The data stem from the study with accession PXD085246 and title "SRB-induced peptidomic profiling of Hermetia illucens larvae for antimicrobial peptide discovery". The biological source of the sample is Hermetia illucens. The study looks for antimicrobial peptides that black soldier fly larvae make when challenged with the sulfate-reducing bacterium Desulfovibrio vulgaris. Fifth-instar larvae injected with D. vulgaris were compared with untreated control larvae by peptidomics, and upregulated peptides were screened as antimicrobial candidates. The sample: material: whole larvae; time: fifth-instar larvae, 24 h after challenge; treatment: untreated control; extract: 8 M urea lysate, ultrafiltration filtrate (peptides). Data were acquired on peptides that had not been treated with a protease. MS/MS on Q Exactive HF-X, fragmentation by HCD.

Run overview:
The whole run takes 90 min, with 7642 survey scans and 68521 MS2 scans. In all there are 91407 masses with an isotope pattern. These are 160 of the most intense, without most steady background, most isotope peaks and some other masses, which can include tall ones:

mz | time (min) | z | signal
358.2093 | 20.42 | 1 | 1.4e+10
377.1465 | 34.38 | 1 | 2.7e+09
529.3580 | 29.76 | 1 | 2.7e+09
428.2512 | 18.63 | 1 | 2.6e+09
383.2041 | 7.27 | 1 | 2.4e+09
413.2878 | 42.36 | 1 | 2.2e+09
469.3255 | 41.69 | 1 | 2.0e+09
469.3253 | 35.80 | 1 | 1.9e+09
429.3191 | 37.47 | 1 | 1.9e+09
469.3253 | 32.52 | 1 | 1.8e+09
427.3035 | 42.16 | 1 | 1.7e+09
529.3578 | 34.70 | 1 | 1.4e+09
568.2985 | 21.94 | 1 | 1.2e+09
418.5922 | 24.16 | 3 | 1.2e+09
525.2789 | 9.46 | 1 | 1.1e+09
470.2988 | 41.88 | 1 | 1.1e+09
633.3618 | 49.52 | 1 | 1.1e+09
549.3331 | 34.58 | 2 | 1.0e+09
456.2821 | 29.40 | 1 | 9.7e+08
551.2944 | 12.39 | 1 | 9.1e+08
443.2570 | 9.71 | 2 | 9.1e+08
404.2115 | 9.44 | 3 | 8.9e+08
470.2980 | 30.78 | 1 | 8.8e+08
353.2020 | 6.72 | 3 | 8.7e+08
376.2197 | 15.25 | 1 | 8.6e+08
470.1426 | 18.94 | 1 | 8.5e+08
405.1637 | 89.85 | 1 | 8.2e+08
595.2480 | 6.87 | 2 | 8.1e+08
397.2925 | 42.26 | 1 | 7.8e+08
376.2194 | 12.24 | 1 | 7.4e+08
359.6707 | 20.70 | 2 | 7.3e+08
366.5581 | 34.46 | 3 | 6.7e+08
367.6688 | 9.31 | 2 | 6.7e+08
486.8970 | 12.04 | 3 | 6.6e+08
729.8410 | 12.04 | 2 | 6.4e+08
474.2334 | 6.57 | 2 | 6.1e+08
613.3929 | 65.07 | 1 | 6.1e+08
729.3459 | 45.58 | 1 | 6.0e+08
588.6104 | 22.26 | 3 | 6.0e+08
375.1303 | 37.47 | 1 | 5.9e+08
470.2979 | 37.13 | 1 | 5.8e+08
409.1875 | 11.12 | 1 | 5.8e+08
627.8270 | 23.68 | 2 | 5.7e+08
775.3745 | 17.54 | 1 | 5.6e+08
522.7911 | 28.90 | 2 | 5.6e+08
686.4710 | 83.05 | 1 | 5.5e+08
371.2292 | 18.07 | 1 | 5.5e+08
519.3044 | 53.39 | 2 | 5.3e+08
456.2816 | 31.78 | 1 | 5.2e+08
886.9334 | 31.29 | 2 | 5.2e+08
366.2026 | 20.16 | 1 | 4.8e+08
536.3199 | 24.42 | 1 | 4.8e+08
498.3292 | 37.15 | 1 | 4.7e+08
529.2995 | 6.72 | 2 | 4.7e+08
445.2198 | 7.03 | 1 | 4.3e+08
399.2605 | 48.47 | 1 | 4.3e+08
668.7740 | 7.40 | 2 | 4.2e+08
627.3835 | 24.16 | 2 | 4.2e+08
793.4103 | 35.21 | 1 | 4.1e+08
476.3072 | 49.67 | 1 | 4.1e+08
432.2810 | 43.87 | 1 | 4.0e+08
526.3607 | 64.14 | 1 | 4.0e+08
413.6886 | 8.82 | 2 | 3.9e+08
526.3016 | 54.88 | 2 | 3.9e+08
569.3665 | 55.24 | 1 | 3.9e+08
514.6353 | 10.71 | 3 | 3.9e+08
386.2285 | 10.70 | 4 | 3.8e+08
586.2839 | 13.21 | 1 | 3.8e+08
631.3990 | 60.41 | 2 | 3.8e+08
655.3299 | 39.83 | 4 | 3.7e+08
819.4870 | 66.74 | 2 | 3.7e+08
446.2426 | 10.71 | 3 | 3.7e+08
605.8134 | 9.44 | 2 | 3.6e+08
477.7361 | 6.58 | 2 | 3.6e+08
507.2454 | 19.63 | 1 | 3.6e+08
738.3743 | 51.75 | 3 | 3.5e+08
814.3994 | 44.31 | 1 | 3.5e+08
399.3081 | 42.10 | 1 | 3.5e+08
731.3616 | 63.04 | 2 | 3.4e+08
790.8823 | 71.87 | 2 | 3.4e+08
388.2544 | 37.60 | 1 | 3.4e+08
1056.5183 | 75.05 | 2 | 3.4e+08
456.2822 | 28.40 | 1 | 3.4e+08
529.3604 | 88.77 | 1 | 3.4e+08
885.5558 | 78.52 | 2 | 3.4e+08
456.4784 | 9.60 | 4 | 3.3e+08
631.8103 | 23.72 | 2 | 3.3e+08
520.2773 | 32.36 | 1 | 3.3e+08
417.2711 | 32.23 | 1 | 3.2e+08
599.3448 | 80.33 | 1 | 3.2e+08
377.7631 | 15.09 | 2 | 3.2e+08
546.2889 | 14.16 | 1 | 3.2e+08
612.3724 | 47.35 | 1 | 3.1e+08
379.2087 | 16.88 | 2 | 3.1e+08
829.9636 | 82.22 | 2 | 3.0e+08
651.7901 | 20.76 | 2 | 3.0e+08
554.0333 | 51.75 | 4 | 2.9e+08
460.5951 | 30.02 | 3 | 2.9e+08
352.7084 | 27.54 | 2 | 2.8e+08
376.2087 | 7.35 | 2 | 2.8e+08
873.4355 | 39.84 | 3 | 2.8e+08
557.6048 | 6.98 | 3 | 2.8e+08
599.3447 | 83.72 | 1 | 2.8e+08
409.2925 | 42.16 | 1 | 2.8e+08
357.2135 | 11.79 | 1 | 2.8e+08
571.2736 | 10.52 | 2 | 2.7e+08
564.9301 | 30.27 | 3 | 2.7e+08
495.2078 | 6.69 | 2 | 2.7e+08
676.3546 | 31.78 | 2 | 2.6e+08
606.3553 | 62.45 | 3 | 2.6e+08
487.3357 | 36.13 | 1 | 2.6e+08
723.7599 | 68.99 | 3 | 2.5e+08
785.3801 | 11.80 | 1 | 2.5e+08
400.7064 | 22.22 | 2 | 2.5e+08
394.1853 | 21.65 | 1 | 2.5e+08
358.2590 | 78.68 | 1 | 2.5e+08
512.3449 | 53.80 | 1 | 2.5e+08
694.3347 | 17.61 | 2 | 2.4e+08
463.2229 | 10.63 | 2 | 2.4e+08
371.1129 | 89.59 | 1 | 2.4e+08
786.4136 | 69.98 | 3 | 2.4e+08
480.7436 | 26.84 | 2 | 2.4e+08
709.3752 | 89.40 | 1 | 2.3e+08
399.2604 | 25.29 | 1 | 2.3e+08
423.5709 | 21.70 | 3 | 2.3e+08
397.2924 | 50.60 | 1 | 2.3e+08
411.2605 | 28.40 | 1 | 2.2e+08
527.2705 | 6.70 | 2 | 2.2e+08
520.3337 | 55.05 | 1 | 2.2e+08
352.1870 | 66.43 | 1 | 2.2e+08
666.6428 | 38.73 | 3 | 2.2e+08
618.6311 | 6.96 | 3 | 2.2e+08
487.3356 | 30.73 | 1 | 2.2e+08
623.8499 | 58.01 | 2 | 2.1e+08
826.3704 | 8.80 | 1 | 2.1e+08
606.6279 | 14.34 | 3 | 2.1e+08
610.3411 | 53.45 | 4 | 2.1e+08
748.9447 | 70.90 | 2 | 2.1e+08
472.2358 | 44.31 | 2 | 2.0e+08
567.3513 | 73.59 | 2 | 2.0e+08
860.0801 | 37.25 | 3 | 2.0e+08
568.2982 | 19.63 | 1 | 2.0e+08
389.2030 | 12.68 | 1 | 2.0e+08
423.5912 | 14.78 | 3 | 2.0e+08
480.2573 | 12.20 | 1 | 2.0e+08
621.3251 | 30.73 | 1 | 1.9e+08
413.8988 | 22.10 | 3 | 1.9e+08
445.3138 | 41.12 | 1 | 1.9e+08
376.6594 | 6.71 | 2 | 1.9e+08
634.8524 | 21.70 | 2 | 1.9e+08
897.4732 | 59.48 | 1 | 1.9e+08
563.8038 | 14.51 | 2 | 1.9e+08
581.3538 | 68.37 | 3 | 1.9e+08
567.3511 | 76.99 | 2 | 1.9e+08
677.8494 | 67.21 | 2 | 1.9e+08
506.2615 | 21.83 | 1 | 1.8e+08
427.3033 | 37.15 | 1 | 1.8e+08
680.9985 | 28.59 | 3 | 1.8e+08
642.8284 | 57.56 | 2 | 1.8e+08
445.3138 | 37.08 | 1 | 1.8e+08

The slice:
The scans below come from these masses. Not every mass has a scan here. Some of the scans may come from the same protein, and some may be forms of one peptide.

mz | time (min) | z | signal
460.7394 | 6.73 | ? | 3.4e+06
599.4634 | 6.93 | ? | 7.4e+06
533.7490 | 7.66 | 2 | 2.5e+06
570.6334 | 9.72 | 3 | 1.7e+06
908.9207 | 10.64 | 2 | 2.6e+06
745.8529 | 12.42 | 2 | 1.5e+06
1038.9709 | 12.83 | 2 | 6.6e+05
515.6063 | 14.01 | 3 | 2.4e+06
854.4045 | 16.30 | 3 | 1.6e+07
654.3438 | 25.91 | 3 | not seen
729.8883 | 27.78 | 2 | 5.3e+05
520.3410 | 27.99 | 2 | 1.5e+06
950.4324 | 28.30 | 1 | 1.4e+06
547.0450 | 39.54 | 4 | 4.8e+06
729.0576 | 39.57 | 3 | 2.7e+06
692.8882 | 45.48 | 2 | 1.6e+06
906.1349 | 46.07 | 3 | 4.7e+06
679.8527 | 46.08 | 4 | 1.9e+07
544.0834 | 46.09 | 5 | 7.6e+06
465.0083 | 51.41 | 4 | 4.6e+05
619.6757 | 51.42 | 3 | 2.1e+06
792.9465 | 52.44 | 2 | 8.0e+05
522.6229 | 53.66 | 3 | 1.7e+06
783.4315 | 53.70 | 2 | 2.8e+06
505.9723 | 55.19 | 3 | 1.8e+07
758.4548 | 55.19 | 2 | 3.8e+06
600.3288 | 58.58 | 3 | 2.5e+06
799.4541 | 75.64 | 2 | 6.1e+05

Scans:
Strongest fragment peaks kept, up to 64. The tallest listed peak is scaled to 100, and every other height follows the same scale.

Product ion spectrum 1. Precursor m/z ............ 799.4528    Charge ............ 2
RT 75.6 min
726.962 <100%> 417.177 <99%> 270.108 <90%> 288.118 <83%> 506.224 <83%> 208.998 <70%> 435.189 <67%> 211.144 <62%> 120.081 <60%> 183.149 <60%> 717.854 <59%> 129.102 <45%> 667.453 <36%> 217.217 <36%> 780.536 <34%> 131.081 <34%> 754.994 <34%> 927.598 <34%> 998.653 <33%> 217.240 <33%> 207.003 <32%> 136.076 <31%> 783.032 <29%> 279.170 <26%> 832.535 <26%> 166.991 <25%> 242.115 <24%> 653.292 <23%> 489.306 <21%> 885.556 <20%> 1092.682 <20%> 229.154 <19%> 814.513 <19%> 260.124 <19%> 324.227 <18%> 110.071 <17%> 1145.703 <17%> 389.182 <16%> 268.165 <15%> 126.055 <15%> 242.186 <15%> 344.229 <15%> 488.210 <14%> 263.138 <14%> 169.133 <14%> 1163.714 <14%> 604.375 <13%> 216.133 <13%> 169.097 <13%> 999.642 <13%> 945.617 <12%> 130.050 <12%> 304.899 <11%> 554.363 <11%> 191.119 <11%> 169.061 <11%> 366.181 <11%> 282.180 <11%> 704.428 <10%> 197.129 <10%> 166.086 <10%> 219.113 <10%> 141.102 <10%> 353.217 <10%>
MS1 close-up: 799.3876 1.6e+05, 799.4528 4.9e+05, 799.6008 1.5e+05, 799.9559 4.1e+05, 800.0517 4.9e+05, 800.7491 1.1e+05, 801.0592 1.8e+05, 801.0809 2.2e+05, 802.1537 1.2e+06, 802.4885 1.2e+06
What each peak is:
y1: 166.086
y2: 279.170
y4: 489.306
y6: 704.428
y7: 832.535
y8: 945.617
y9: 1092.682
y10: 1163.714
b1: 130.050
b3: 288.118
b4: 435.189
b5: 506.224
b6: 653.292
y7-H2O: 814.513
y8-H2O: 927.598
y10-H2O: 1145.703
b2-H2O: 169.061
b3-H2O: 270.108
b4-H2O: 417.177
b5-H2O: 488.210
a3: 260.124
int. PI-CO: 183.149
int. FA-CO: 191.119
int. PI: 211.144
int. KS: 216.133
int. FA: 219.113
int. LK: 242.186
int. PII: 324.227
int. KSK: 344.229
int. FAF: 366.181
imm. F: 120.081
Proposed peptides: {"[+42.0106]-SGTFAFLKSKPIIF": "99%"}
From: NADP-retinol dehydrogenase (HERILL_LOCUS625, A0A7R8UAL0)

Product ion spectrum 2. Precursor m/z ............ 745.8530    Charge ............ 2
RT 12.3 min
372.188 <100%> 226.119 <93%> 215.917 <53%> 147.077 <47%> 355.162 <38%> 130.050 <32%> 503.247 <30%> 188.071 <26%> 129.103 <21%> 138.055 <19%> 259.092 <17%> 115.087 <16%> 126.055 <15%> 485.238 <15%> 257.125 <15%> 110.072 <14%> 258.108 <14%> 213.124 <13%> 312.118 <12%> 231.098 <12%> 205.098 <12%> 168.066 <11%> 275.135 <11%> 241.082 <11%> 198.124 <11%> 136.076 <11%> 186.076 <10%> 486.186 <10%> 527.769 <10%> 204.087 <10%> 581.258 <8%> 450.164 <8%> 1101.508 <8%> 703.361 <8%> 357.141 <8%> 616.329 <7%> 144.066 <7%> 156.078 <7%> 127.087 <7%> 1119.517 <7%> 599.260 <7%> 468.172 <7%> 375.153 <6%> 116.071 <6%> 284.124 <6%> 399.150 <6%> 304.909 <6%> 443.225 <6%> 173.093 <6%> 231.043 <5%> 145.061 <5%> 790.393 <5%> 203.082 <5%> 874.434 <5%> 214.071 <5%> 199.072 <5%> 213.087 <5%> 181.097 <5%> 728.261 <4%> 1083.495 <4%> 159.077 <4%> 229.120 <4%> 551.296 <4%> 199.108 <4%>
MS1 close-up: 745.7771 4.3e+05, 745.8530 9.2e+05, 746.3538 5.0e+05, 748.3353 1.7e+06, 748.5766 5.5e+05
What each peak is:
y1: 147.077
y2: 275.135
y3: 372.188
y4: 443.225
y8: 874.434
b2: 259.092
b11: 1119.517
y1-NH3: 130.050
y2-H2O: 257.125
y2-NH3: 258.108
y3-NH3: 355.162
b2-H2O: 241.082
b3-H2O: 312.118
b4-H2O: 399.150
b5-H2O: 486.186
b11-H2O: 1101.508
a2: 231.098
int. EASS: 375.153
Proposed peptides: {"EEASSIKSESAPQQ": "90%"}
From: Uncharacterized protein (HERILL_LOCUS3988, A0A7R8UHB5)

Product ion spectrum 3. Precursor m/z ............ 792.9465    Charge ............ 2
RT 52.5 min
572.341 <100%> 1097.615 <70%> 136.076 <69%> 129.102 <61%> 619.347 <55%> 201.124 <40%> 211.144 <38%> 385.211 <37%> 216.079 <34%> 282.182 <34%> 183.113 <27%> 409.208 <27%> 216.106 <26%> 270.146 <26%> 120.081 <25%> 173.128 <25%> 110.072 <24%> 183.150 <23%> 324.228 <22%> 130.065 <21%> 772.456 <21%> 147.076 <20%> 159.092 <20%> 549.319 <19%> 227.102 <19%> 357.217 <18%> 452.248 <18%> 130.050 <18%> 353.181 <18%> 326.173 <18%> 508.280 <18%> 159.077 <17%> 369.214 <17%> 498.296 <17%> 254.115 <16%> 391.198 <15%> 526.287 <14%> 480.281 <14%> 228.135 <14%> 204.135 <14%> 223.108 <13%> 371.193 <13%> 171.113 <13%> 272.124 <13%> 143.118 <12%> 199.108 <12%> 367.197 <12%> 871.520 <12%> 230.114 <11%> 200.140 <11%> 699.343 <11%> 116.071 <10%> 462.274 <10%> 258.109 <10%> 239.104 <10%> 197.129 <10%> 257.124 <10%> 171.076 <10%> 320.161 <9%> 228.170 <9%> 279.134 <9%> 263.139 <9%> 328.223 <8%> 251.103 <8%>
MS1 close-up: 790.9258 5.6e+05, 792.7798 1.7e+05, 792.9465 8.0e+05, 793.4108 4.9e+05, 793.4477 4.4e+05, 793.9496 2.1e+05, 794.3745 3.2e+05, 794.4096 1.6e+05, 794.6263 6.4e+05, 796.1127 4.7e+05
What each peak is:
y2: 204.135
y6: 572.341
y8: 772.456
y9: 871.520
y11: 1097.615
y11 2+: 549.319
b2: 201.124
y1-H2O: 129.102
y4-NH3: 357.217
b2-H2O: 183.113
b3-H2O: 282.182
b4-H2O: 369.214
a2: 173.128
int. AVG: 228.135
int. PTA: 270.146
int. PEV: 326.173
int. VSTP: 385.211
int. PEVTV: 526.287
Proposed peptides: {"VTVSTPEVTVPTAVGK": "90%"}
From: Uncharacterized protein (HERILL_LOCUS3988, A0A7R8UHB5)

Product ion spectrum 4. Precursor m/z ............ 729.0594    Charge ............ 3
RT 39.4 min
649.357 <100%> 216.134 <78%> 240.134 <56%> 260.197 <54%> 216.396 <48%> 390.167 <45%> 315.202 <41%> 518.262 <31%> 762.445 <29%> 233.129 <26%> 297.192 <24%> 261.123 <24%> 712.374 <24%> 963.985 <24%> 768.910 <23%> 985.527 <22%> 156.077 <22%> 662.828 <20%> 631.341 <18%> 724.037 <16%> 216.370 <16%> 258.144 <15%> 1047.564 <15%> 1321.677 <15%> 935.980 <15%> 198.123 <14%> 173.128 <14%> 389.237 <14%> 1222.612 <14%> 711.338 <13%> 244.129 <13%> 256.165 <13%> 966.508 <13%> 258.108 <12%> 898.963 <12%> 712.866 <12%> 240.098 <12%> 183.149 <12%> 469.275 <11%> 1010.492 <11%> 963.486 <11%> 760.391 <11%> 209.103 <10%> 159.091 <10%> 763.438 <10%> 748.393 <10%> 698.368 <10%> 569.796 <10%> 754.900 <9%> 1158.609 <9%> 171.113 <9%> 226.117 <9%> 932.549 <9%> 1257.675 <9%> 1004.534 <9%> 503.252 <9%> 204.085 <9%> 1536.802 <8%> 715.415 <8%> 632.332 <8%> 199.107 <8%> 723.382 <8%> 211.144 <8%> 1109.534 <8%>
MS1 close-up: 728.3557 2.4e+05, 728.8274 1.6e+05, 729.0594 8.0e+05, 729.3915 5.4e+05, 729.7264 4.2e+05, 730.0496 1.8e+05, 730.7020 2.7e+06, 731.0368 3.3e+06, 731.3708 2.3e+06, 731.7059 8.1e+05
What each peak is:
y2: 260.197
y3: 389.237
y5: 649.357
y6: 762.445
y8: 932.549
y9: 1047.564
y16 2+: 935.980
y17 2+: 985.527
b2: 216.134
b3: 315.202
b7: 748.393
b9: 1010.492
b10 2+: 569.796
b12 2+: 662.828
b13 2+: 712.374
b14: 1536.802
b14 2+: 768.910
b16 2+: 898.963
b17 2+: 963.486
y5-H2O: 631.341
y5-NH3: 632.332
b2-H2O: 198.123
b2-NH3: 199.107
b3-H2O: 297.192
b5-CH4SO: 469.275
b14-NH3 2+: 760.391
parent-NH3 3+: 723.382
int. VA: 171.113
int. LP-CO: 183.149
int. LP: 211.144
int. PY-CO: 233.129
int. EK-H2O: 240.134
int. DK: 244.129
int. EK: 258.144
int. PY: 261.123
int. PYE: 390.167
int. LPYE: 503.252
int. PYEK: 518.262
b17 2+ isotope: 963.985
Proposed peptides: {"SKVAM[+15.9949]SKFDKDAVLPYEKL": "99%"}
From: Aconitate hydratase, mitochondrial (HERILL_LOCUS3096, A0A7R8UG22)

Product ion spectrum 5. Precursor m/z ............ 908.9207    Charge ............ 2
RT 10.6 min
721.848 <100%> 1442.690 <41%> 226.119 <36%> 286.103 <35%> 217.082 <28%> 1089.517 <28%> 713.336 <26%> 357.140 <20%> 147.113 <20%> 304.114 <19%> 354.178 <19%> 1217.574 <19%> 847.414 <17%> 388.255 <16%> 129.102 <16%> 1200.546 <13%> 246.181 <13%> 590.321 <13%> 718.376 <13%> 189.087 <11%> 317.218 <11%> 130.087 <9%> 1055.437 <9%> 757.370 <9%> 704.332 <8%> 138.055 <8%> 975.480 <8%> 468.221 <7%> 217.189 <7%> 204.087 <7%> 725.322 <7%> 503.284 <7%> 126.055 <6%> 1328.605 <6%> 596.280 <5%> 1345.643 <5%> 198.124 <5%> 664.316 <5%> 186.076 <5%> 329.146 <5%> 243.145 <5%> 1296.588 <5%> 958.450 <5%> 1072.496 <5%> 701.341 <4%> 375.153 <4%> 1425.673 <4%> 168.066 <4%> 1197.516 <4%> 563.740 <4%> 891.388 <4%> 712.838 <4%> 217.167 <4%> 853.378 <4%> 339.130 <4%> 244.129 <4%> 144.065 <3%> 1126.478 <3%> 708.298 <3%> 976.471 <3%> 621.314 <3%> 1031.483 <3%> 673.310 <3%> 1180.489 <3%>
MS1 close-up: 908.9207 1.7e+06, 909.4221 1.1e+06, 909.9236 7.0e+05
What each peak is:
y1: 147.113
y2: 246.181
y3: 317.218
y4: 388.255
y5: 503.284
y6: 590.321
y7: 718.376
y8: 847.414
y9: 975.480
y10: 1089.517
y11: 1217.574
y12: 1345.643
y13: 1442.690
y13 2+: 721.848
y14 2+: 757.370
b2: 217.082
b3: 304.114
b4: 375.153
y1-H2O: 129.102
y1-NH3: 130.087
y7-NH3: 701.341
y9-NH3: 958.450
y10-NH3: 1072.496
y11-NH3: 1200.546
y12-NH3: 1328.605
y12-H2O 2+: 664.316
y13-NH3: 1425.673
y13-H2O 2+: 712.838
y13-NH3 2+: 713.336
b3-H2O: 286.103
b4-H2O: 357.140
a2: 189.087
int. PQ-CO: 198.124
int. PQ: 226.119
int. PQQ: 354.178
int. PQQN: 468.221
int. PQQNQ: 596.280
int. PQQNQE: 725.322
Proposed peptides: {"SESAPQQNQEQSDAAVK": "99%"}
From: Uncharacterized protein (HERILL_LOCUS3988, A0A7R8UHB5)

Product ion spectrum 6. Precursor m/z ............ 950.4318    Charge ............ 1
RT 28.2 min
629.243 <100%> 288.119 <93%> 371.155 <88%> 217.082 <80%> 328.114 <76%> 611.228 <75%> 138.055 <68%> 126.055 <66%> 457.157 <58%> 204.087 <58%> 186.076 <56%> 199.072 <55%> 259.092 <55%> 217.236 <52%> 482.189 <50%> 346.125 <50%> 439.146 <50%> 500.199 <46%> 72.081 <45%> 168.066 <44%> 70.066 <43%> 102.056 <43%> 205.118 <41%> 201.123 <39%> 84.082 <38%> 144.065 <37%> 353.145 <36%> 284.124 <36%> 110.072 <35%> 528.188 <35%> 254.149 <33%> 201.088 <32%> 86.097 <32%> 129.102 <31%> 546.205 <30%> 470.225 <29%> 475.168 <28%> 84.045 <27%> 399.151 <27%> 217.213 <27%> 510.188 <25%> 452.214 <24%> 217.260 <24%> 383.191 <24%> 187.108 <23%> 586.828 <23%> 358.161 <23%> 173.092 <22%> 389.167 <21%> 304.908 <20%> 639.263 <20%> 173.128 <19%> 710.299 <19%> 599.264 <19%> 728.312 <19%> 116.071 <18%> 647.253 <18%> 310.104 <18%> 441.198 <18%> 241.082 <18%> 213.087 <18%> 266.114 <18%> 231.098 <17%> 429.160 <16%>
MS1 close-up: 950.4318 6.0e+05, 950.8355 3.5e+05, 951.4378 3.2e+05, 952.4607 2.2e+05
What each peak is:
y2: 205.118
b2: 259.092
b3: 346.125
b4: 475.168
b5: 546.205
b6: 647.253
y2-H2O: 187.108
b4-H2O: 457.157
b6-H2O: 629.243
b7-H2O: 728.312
a1: 102.056
a2: 231.098
int. SEA: 288.119
int. SEAT: 389.167
imm. V: 72.081
imm. E-H2O: 84.045
Proposed peptides: {"EESEATVSV": "95%"}
From: Uncharacterized protein (HERILL_LOCUS3988, A0A7R8UHB5)

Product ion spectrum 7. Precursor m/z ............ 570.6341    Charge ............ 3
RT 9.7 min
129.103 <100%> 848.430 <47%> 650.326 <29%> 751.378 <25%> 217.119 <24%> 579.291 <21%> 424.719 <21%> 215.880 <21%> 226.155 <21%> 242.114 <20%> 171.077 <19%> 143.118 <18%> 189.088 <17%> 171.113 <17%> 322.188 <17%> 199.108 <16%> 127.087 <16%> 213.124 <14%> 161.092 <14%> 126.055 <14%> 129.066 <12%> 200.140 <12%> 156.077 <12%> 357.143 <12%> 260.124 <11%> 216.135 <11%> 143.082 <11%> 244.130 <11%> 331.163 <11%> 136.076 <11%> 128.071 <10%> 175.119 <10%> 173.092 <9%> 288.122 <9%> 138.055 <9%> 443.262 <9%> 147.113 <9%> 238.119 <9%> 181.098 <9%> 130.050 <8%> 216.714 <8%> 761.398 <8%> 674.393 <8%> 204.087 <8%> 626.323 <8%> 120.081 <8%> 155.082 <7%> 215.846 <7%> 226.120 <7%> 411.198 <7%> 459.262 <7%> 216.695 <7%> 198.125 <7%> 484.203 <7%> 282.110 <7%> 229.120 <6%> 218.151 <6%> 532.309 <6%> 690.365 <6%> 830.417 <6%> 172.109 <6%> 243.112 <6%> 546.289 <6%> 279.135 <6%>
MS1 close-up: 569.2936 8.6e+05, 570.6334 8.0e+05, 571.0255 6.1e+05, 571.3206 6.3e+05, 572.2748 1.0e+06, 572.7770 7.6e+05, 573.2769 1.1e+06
What each peak is:
y1: 175.119
y2: 322.188
y3 2+: 226.120
y5: 579.291
y6: 650.326
y7: 751.378
y8: 848.430
y8 2+: 424.719
y12 2+: 626.323
y13 2+: 690.365
y15 2+: 761.398
b2: 189.088
b3: 260.124
b4: 331.163
b5: 459.262
b6: 546.289
y8-H2O: 830.417
b2-H2O: 171.077
b3-H2O: 242.114
a2: 161.092
int. TAA: 244.130
imm. F: 120.081
Proposed peptides: {"STAAKSTSKPTAGAEFR": "99%"}
From: Uncharacterized protein (HERILL_LOCUS14298, A0A7R8V593)

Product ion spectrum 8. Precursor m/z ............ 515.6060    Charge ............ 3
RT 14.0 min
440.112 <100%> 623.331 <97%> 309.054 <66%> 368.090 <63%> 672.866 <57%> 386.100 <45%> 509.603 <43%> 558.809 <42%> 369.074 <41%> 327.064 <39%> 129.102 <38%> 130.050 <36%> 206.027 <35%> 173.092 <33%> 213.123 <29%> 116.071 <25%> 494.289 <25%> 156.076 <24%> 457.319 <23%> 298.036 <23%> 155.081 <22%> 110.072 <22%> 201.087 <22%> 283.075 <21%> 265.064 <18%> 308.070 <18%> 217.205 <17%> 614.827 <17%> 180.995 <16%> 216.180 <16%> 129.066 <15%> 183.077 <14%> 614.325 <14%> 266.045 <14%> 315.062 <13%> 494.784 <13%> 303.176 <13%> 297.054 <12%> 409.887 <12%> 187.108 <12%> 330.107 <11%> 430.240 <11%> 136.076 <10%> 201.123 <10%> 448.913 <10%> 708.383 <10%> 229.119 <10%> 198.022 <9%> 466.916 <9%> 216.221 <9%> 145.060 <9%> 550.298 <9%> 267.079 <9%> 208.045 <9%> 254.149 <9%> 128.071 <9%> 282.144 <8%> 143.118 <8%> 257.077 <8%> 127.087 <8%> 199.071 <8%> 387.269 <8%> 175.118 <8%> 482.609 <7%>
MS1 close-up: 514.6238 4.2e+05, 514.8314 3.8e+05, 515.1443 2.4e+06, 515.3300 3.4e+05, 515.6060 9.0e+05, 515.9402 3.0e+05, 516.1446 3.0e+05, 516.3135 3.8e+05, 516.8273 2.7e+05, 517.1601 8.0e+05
What each peak is:
y2: 303.176
y7 2+: 430.240
y8 2+: 494.289
y9 2+: 558.809
y10 2+: 623.331
y11 2+: 672.866
y11 3+: 448.913
y12 2+: 708.383
b2: 201.087
y1-H2O: 129.066
y1-NH3: 130.050
y9-NH3 2+: 550.298
y10-H2O 2+: 614.325
b2-H2O: 183.077
b3-H2O: 282.144
a2: 173.092
parent-H2O 3+: 509.603
y10-H2O 2+ isotope: 614.827
Proposed peptides: {"EAVEEKLRATDRQ": "99%"}
From: ADF-H domain-containing protein (HERILL_LOCUS11156, A0A7R8UWS6)

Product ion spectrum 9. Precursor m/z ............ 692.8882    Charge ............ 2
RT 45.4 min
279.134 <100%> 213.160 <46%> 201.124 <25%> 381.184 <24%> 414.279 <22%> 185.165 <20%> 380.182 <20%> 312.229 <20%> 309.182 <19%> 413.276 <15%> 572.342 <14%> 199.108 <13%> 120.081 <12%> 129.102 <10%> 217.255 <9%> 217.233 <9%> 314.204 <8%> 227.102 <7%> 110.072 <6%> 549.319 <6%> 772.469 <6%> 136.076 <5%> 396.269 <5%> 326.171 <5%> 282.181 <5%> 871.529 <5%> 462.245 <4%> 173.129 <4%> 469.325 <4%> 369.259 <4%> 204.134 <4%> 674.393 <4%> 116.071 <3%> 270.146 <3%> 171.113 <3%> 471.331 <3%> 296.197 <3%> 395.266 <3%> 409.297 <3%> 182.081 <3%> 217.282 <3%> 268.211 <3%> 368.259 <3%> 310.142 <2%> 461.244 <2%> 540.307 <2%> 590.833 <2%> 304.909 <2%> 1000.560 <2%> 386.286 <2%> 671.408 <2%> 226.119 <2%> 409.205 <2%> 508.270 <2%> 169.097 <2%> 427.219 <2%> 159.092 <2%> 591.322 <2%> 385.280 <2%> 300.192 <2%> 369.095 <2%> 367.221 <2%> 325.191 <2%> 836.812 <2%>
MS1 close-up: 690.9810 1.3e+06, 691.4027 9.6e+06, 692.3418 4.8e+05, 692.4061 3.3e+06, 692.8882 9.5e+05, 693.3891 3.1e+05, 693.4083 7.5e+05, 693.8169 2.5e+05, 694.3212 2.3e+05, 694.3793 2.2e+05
Compared with scan 3, this peptide measures about 200.12 Da lighter. The peaks in common include that scan's y2, y6, y8, y9 and y11 2+.
What each peak is:
y2: 204.134
y6: 572.342
y7: 671.408
y8: 772.469
y9: 871.529
y10: 1000.560
y11 2+: 549.319
y1-H2O: 129.102
y11-H2O 2+: 540.307
y12-H2O 2+: 590.833
y12-NH3 2+: 591.322
b2-H2O: 169.097
b3-H2O: 270.146
Proposed peptides: {"VSTPEVTVPTAVGK": "90%"}
From: Uncharacterized protein (HERILL_LOCUS3988, A0A7R8UHB5)

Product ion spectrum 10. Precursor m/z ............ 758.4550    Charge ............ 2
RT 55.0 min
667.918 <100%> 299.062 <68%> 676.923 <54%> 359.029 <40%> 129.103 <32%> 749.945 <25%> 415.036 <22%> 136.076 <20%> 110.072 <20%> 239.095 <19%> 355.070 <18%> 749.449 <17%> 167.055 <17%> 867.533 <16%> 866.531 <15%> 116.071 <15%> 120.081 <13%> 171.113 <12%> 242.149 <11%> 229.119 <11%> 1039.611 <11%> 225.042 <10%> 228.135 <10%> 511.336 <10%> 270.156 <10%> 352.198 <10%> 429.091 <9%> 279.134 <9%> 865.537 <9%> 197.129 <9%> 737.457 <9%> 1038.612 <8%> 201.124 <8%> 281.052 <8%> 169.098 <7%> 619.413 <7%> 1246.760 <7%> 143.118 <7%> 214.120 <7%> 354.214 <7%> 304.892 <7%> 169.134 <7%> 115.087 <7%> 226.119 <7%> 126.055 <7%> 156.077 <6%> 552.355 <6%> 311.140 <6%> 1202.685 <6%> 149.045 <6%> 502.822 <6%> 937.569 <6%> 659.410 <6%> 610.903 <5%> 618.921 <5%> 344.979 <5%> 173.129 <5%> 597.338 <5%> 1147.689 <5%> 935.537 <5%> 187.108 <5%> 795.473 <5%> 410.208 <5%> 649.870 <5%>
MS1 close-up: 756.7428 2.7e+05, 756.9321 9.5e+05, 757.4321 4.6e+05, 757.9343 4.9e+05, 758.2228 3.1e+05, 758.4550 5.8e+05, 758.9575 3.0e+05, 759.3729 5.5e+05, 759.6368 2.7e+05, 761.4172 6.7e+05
What each peak is:
y8: 935.537
y10: 1147.689
y11: 1246.760
b2: 270.156
b7: 737.457
b9 2+: 511.336
b12 2+: 667.918
b3-NH3: 352.198
b9-NH3 2+: 502.822
b10-NH3 2+: 552.355
b12-NH3 2+: 659.410
parent-H2O 2+: 749.449
parent-NH3 2+: 749.945
imm. Y: 136.076
Proposed peptides: {"[+42.0106]-ARVLVGVKRVVDY": "99%"}
From: Electron transfer flavoprotein subunit beta (HERILL_LOCUS7831, A0A7R8YUN7)

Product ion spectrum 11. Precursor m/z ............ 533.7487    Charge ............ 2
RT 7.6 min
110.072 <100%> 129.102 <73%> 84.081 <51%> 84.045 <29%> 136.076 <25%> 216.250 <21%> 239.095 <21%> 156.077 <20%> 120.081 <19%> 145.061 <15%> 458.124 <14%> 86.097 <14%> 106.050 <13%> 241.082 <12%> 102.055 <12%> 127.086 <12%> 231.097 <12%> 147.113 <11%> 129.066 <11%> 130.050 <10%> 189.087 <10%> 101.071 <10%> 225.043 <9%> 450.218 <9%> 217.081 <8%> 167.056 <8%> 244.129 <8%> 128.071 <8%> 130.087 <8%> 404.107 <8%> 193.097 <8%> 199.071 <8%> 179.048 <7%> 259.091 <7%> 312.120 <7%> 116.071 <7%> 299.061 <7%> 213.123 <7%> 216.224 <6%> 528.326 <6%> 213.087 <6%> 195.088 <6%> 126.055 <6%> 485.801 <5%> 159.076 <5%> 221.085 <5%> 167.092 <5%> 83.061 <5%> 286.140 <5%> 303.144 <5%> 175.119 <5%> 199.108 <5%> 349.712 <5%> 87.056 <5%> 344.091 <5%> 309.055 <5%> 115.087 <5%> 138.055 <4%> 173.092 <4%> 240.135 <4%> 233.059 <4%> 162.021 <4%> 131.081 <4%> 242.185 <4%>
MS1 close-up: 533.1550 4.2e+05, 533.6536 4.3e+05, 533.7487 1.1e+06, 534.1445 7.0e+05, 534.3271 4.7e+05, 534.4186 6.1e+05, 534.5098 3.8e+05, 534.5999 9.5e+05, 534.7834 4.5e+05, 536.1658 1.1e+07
What each peak is:
y1: 106.050
y4: 450.218
b2: 259.091
y2-H2O: 217.081
b2-H2O: 241.082
b3-H2O: 312.120
a1: 102.055
a2: 231.097
imm. E-H2O: 84.045
imm. K-NH3: 84.081
imm. L/I: 86.097
Proposed peptides: {"EEASSIKSES": "60%"}
From: Uncharacterized protein (HERILL_LOCUS3988, A0A7R8UHB5), if the peptide is right

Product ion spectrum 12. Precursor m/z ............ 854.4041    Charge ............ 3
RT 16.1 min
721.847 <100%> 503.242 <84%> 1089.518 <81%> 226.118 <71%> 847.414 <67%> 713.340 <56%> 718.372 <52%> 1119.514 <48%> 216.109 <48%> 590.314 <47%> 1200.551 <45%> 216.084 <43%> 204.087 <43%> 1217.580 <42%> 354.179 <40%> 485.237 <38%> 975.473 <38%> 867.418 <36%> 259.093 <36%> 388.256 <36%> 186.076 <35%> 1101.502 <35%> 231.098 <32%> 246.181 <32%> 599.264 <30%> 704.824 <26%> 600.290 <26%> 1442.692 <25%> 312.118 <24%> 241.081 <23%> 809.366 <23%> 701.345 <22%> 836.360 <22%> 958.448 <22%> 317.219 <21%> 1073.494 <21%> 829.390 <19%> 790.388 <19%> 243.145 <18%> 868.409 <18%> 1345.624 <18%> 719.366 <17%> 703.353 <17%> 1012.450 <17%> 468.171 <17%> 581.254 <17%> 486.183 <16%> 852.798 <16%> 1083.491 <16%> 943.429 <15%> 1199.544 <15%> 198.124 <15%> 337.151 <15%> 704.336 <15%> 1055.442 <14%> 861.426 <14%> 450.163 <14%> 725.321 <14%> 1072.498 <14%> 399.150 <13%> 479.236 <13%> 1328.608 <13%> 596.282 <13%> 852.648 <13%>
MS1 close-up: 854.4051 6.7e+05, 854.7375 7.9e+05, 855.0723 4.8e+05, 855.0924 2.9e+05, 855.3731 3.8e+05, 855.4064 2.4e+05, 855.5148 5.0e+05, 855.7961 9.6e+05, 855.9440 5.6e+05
Compared with scan 5, this peptide measures about 744.36 Da heavier. Shared peaks include scan 5's y7, y8, y9, y10, y11, y12, y13 and y13 2+. Moved by the same mass: that scan's b4 to 1119.514 (b11 here).
What each peak is:
y2: 246.181
y3: 317.219
y4: 388.256
y6: 590.314
y7: 718.372
y8: 847.414
y9: 975.473
y10: 1089.518
y11: 1217.580
y12: 1345.624
y13: 1442.692
y13 2+: 721.847
b2: 259.093
b11: 1119.514
y7-NH3: 701.345
y9-NH3: 958.448
y9-H2O 2+: 479.236
y10-NH3: 1072.498
y11-NH3: 1200.551
y11-H2O 2+: 600.290
y12-NH3: 1328.608
y13-NH3 2+: 713.340
b2-H2O: 241.081
b3-H2O: 312.118
b4-H2O: 399.150
b5-H2O: 486.183
b6-H2O: 599.264
b9-H2O: 943.429
b11-H2O: 1101.502
b12-NH3: 1199.544
a2: 231.098
int. PQ-CO: 198.124
int. PQ: 226.118
int. PQQ: 354.179
int. PQQNQ: 596.282
int. PQQNQE: 725.321
Proposed peptides: {"EEASSIKSESAPQQNQEQSDAAVK": "99%"}
From: Uncharacterized protein (HERILL_LOCUS3988, A0A7R8UHB5)

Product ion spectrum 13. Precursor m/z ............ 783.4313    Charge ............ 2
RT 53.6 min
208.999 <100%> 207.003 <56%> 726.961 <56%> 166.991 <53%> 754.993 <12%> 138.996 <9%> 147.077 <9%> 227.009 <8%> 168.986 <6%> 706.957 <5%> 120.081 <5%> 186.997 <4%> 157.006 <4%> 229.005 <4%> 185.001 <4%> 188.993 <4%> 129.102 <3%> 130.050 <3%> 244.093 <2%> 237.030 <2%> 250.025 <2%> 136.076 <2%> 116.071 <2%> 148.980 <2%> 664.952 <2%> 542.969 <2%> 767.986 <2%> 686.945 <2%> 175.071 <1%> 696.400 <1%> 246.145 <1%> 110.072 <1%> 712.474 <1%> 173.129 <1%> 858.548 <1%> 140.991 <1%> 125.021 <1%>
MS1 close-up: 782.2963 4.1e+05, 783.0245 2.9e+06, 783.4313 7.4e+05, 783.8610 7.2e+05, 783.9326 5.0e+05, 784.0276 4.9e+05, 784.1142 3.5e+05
What each peak is:
y1: 147.077
y2: 246.145
y8: 858.548
y13 2+: 696.400
b2: 175.071
y1-NH3: 130.050
b3-H2O: 244.093
imm. F: 120.081
Proposed peptides: {"SSSFDALKKSLVGVQ": "90%"}
From: ADF-H domain-containing protein (HERILL_LOCUS11156, A0A7R8UWS6)

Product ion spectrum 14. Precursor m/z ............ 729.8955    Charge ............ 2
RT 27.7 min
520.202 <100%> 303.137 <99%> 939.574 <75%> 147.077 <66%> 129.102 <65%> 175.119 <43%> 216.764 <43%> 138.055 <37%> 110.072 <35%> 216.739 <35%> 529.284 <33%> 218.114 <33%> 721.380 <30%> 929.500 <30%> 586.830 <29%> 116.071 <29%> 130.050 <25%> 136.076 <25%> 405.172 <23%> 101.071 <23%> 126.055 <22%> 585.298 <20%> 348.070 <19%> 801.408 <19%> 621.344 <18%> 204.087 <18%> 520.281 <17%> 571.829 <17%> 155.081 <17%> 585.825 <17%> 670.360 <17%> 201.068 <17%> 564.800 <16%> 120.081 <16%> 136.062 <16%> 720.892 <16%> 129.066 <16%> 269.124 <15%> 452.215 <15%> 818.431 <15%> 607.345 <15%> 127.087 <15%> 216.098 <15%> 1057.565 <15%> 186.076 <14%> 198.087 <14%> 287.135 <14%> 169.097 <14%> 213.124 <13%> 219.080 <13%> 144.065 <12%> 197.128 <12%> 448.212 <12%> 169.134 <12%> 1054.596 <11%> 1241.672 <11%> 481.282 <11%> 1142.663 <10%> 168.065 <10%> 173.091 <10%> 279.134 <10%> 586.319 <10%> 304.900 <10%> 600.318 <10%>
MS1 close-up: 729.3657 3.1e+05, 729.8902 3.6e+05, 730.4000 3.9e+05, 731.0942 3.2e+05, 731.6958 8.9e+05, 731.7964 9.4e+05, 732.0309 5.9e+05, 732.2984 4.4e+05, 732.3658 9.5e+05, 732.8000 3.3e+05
What each peak is:
y1: 147.077
y2: 218.114
y10 2+: 586.830
b2: 129.066
b3: 216.098
b4: 287.135
b7: 670.360
b8: 801.408
b9: 929.500
b10: 1057.565
b10 2+: 529.284
b11 2+: 585.825
b12: 1241.672
b12 2+: 621.344
y1-NH3: 130.050
b3-H2O: 198.087
b4-H2O: 269.124
b10-H2O 2+: 520.281
a2: 101.071
parent-H2O 2+: 720.892
parent-NH3 2+: 721.380
Proposed peptides: {"AGSALNRMKQIAAQ": "99%"}
From: Aconitate hydratase, mitochondrial (HERILL_LOCUS3096, A0A7R8UG22)

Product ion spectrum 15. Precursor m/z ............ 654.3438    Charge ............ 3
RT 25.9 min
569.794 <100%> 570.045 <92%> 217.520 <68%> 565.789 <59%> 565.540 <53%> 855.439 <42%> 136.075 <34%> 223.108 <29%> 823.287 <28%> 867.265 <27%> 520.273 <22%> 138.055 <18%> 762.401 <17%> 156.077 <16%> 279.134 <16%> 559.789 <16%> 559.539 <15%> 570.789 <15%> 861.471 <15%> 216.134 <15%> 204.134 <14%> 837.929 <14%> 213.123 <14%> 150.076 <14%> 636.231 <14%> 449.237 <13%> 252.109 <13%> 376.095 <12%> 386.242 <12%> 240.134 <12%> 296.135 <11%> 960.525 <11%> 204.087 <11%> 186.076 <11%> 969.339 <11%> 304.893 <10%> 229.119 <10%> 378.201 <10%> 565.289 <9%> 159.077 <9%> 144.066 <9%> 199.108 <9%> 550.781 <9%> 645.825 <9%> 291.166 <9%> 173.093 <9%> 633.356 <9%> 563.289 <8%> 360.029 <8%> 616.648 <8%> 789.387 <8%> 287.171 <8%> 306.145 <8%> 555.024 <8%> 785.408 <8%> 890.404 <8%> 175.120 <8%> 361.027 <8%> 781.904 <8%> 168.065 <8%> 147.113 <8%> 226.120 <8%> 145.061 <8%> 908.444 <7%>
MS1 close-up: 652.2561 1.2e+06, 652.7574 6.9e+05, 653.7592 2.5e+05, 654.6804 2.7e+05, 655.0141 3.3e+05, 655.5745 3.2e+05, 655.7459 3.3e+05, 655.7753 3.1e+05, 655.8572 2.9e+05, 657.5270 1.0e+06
What each peak is:
y2: 204.134
y3: 291.166
y4: 378.201
y5: 449.237
y6: 520.273
y7: 633.356
y8: 762.401
y9: 861.471
y10: 960.525
y16 2+: 837.929
b2: 159.077
b3: 287.171
b4: 386.242
b10 2+: 550.781
Proposed peptides: {"SAKVEDNEKVVEIAASSKG": "99%"}
From: Uncharacterized protein (HERILL_LOCUS3988, A0A7R8UHB5)

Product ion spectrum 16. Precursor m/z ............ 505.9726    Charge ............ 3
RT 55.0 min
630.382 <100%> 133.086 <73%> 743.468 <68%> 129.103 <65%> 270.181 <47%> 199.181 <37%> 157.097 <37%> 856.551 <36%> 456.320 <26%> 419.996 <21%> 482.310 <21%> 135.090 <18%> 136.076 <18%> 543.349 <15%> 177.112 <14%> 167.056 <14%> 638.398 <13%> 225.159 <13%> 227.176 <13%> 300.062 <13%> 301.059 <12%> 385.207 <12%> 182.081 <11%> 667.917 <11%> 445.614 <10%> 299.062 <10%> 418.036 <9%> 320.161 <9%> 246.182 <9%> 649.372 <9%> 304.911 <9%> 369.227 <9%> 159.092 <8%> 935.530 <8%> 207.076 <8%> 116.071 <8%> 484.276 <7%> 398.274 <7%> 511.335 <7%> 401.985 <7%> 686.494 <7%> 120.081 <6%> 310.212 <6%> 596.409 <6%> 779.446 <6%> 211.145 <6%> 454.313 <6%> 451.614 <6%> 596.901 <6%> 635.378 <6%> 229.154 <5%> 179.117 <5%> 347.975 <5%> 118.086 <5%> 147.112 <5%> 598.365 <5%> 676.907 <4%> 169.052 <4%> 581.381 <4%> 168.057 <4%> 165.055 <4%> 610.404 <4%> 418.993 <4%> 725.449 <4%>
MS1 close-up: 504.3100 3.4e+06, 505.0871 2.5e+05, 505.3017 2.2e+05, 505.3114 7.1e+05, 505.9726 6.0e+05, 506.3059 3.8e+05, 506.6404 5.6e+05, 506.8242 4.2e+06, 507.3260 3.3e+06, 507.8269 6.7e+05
Same neutral mass as scan 10, at another charge and at about the same time. Shared peaks include that scan's b9 2+, b12 2+ and y8.
What each peak is:
y1: 182.081
y6: 779.446
y8: 935.530
b3: 369.227
b4: 482.310
b5: 581.381
b6: 638.398
b9 2+: 511.335
b11 2+: 610.404
b12 2+: 667.917
a4: 454.313
imm. Y: 136.076
Proposed peptides: {"[+42.0106]-ARVLVGVKRVVDY": "90%"}
From: Electron transfer flavoprotein subunit beta (HERILL_LOCUS7831, A0A7R8YUN7)

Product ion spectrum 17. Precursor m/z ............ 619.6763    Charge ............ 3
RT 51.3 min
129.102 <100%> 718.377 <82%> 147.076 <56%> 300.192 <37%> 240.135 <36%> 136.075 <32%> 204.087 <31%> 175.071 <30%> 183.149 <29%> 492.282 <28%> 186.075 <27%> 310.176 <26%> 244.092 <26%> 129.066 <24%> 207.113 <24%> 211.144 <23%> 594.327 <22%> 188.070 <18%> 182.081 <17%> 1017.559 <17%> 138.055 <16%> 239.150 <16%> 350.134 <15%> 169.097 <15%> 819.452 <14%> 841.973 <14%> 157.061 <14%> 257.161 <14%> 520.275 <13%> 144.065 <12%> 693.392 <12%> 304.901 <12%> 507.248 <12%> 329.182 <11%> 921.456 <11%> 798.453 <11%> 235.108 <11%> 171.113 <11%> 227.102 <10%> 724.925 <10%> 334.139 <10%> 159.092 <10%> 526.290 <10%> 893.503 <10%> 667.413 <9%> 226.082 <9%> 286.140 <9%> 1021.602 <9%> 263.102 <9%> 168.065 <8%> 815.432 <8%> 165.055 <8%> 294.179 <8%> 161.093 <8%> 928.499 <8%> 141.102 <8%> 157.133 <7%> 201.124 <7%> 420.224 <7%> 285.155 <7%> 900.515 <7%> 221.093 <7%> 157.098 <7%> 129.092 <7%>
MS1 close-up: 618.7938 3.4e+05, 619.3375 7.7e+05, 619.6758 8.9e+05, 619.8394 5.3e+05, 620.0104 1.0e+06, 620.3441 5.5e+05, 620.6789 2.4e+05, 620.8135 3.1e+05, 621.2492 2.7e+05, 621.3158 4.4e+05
What each peak is:
y1: 182.081
y2: 310.176
y5: 594.327
y6: 693.392
y8: 893.503
y9: 1021.602
y12 2+: 667.413
y13 2+: 724.925
y14 2+: 798.453
y15 2+: 841.973
b2: 175.071
y3-H2O: 420.224
y4-NH3: 520.275
b2-H2O: 157.061
b3-H2O: 244.092
a2: 147.076
int. GVQ: 285.155
int. SLV: 300.192
int. FDA: 334.139
int. SFD: 350.134
imm. Y: 136.075
Proposed peptides: {"SSSFDALKKSLVGVQKY": "99%"}
From: ADF-H domain-containing protein (HERILL_LOCUS11156, A0A7R8UWS6)

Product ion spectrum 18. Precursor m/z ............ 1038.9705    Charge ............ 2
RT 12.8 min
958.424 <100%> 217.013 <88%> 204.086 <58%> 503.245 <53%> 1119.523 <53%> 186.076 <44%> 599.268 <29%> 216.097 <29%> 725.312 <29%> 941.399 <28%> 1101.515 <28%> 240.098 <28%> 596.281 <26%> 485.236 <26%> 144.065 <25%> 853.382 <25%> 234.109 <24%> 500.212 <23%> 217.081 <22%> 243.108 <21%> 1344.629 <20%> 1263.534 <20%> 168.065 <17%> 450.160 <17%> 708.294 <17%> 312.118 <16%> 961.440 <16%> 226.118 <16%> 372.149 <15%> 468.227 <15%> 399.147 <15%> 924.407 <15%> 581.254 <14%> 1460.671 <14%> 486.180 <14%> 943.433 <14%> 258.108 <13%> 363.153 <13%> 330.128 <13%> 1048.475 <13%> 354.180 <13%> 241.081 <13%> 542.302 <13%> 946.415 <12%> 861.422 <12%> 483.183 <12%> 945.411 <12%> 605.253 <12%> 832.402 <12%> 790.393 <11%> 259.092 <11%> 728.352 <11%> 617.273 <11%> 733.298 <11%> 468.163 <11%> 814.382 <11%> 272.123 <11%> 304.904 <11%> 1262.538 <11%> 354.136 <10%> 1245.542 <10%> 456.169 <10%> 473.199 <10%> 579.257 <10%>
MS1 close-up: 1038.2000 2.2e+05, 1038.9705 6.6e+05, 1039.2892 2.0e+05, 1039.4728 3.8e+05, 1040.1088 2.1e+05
Compared with scan 12, the neutral mass is about 484.26 Da lighter. Shared peaks include that scan's b2 and b11. Moved by the same mass: scan 12's y7 to 234.109 (y2 here), y8 to 363.153 (y3 here), y10 to 605.253 (y5 here), y13 to 958.424 (y8 here).
What each peak is:
y2: 234.109
y3: 363.153
y5: 605.253
y6: 733.298
y8: 958.424
y11: 1245.542
y13: 1460.671
b2: 259.092
b3: 330.128
b6: 617.273
b8: 832.402
b9: 961.440
b10: 1048.475
b11: 1119.523
b13: 1344.629
y2-H2O: 216.097
y2-NH3: 217.081
y4-H2O: 473.199
y8-NH3: 941.399
b2-H2O: 241.081
b3-H2O: 312.118
b4-H2O: 399.147
b5-H2O: 486.180
b6-H2O: 599.268
b7-NH3: 728.352
b8-H2O: 814.382
b9-H2O: 943.433
b11-H2O: 1101.515
int. PQ: 226.118
int. QE-H2O: 240.098
int. QN: 243.108
int. QE: 258.108
int. PQQ: 354.180
int. NQE: 372.149
int. QNQE: 500.212
int. PQQNQ: 596.281
Proposed peptides: {"EEASSIKSESAPQQNQEQS": "99%"}
From: Uncharacterized protein (HERILL_LOCUS3988, A0A7R8UHB5)

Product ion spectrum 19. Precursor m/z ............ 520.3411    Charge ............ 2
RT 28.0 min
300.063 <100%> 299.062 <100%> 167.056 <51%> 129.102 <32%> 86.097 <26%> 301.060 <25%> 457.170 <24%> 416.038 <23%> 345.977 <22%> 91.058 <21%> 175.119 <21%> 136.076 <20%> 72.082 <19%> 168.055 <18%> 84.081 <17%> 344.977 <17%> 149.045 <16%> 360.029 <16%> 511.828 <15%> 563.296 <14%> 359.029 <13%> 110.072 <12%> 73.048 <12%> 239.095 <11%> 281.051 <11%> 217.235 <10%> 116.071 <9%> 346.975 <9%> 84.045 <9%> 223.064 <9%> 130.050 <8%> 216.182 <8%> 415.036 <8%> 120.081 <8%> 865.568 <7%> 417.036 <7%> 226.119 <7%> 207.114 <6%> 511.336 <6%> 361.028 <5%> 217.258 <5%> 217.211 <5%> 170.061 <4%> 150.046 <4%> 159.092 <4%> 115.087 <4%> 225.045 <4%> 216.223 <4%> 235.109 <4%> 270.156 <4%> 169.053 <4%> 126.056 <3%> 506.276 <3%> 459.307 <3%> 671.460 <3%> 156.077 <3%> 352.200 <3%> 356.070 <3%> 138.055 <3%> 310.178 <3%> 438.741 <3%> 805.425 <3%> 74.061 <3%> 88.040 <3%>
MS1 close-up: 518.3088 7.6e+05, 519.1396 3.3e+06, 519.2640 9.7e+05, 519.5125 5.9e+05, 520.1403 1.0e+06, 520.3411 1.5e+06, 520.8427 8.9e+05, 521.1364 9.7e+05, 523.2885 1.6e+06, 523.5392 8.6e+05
Against scan 10, this peptide measures about 476.23 Da lighter. The peaks in common include scan 10's b2. Moved by the same mass: scan 10's y8 to 459.307 (y4 here), y10 to 671.460 (y6 here).
What each peak is:
y1: 175.119
y4: 459.307
y6: 671.460
b2: 270.156
b8: 865.568
b3-NH3: 352.200
parent-H2O 2+: 511.336
parent-NH3 2+: 511.828
imm. V: 72.082
imm. K-NH3: 84.081
imm. L/I: 86.097
Proposed peptides: {"[+42.0106]-ARVLVGVKR": "90%"}
From: Electron transfer flavoprotein subunit beta (HERILL_LOCUS7831, A0A7R8YUN7)

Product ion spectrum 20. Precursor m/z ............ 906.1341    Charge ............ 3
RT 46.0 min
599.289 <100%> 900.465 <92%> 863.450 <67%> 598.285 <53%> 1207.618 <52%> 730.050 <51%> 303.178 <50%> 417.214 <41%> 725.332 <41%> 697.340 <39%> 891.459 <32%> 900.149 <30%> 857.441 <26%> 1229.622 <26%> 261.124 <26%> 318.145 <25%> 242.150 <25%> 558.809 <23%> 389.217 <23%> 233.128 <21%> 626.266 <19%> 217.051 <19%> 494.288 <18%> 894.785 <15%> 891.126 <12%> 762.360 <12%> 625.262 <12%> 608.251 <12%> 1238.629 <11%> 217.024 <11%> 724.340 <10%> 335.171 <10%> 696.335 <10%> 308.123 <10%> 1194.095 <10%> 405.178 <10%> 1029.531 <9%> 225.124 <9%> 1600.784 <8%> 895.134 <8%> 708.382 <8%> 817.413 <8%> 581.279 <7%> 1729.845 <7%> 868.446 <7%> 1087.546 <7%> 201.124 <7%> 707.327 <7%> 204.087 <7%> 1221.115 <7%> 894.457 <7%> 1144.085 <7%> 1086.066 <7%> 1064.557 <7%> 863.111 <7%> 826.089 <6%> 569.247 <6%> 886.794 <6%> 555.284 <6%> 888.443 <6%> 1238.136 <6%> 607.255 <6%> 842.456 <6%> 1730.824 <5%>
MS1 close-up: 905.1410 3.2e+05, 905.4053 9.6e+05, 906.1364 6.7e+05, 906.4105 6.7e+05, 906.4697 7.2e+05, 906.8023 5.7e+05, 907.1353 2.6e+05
Relative to scan 8, this peptide measures about 1171.58 Da heavier. The peaks in common include that scan's y2, y8 2+, y9 2+ and y12 2+.
What each peak is:
y2: 303.178
y8 2+: 494.288
y9 2+: 558.809
y12 2+: 708.382
y22 2+: 1238.136
b2: 242.150
b15: 1600.784
b16: 1729.845
b22 2+: 1207.618
y7-NH3: 842.456
y18-NH3 2+: 1029.531
y19-NH3 2+: 1086.066
y21-NH3 2+: 1194.095
y22-NH3 2+: 1229.622
b2-NH3: 225.124
parent-NH3 3+: 900.465
y22 2+ isotope: 1238.629
Proposed peptides: {"IQATDLSEASREAVEEKLRATDRQ": "90%"}
From: ADF-H domain-containing protein (HERILL_LOCUS11156, A0A7R8UWS6)

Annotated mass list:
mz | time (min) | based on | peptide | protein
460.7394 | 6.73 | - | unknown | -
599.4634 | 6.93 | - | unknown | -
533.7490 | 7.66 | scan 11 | EEASSIKSES (uncertain) | Uncharacterized protein (A0A7R8UHB5), if the peptide is right
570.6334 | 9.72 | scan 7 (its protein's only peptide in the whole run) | STAAKSTSKPTAGAEFR | Uncharacterized protein (A0A7R8V593) (rests on one peptide)
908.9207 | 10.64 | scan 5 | SESAPQQNQEQSDAAVK | Uncharacterized protein (A0A7R8UHB5)
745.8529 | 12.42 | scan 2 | EEASSIKSESAPQQ | Uncharacterized protein (A0A7R8UHB5)
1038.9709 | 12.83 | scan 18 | EEASSIKSESAPQQNQEQS | Uncharacterized protein (A0A7R8UHB5)
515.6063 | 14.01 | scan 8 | EAVEEKLRATDRQ | ADF-H domain-containing protein (A0A7R8UWS6)
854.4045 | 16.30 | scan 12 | EEASSIKSESAPQQNQEQSDAAVK | Uncharacterized protein (A0A7R8UHB5)
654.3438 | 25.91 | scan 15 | SAKVEDNEKVVEIAASSKG | Uncharacterized protein (A0A7R8UHB5)
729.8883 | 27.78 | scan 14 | AGSALNRMKQIAAQ | Aconitate hydratase, mitochondrial (A0A7R8UG22)
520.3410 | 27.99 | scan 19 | [+42.0106]-ARVLVGVKR | Electron transfer flavoprotein subunit beta (A0A7R8YUN7)
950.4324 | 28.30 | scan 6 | EESEATVSV | Uncharacterized protein (A0A7R8UHB5)
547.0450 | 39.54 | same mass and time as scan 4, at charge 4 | SKVAM[+15.9949]SKFDKDAVLPYEKL | Aconitate hydratase, mitochondrial (A0A7R8UG22)
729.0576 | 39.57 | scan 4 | SKVAM[+15.9949]SKFDKDAVLPYEKL | Aconitate hydratase, mitochondrial (A0A7R8UG22)
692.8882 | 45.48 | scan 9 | VSTPEVTVPTAVGK | Uncharacterized protein (A0A7R8UHB5)
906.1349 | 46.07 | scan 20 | IQATDLSEASREAVEEKLRATDRQ | ADF-H domain-containing protein (A0A7R8UWS6)
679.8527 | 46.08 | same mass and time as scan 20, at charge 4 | IQATDLSEASREAVEEKLRATDRQ | ADF-H domain-containing protein (A0A7R8UWS6)
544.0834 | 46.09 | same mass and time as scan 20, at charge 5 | IQATDLSEASREAVEEKLRATDRQ | ADF-H domain-containing protein (A0A7R8UWS6)
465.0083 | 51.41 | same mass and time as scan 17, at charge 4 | SSSFDALKKSLVGVQKY | ADF-H domain-containing protein (A0A7R8UWS6)
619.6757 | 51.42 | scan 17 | SSSFDALKKSLVGVQKY | ADF-H domain-containing protein (A0A7R8UWS6)
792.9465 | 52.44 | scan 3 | VTVSTPEVTVPTAVGK | Uncharacterized protein (A0A7R8UHB5)
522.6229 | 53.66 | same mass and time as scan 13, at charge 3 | SSSFDALKKSLVGVQ | ADF-H domain-containing protein (A0A7R8UWS6)
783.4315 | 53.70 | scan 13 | SSSFDALKKSLVGVQ | ADF-H domain-containing protein (A0A7R8UWS6)
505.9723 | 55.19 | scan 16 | [+42.0106]-ARVLVGVKRVVDY | Electron transfer flavoprotein subunit beta (A0A7R8YUN7)
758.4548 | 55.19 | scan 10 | [+42.0106]-ARVLVGVKRVVDY | Electron transfer flavoprotein subunit beta (A0A7R8YUN7)
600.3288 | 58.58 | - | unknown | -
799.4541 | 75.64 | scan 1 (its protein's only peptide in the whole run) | [+42.0106]-SGTFAFLKSKPIIF | NADP-retinol dehydrogenase (A0A7R8UAL0) (rests on one peptide)

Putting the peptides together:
- Scans 2, 3, 5, 6, 9, 12, 15 and 18: 8 peptides of Uncharacterized protein (HERILL_LOCUS3988, A0A7R8UHB5). These scans cover residues 17-40, 337-352, 493-511 and 515-523 of its 742 residues. Scan 11 may belong here too.
- Scans 4 and 14: 2 peptides of Aconitate hydratase, mitochondrial (HERILL_LOCUS3096, A0A7R8UG22). These scans cover residues 35-53 and 774-787 of its 787 residues.
- Scans 8, 13, 17 and 20: 4 peptides of ADF-H domain-containing protein (HERILL_LOCUS11156, A0A7R8UWS6). These scans cover residues 108-148 of its 148 residues.
- Scans 10, 16 and 19: 2 peptides of Electron transfer flavoprotein subunit beta (HERILL_LOCUS7831, A0A7R8YUN7). These scans cover residues 2-14 of its 254 residues.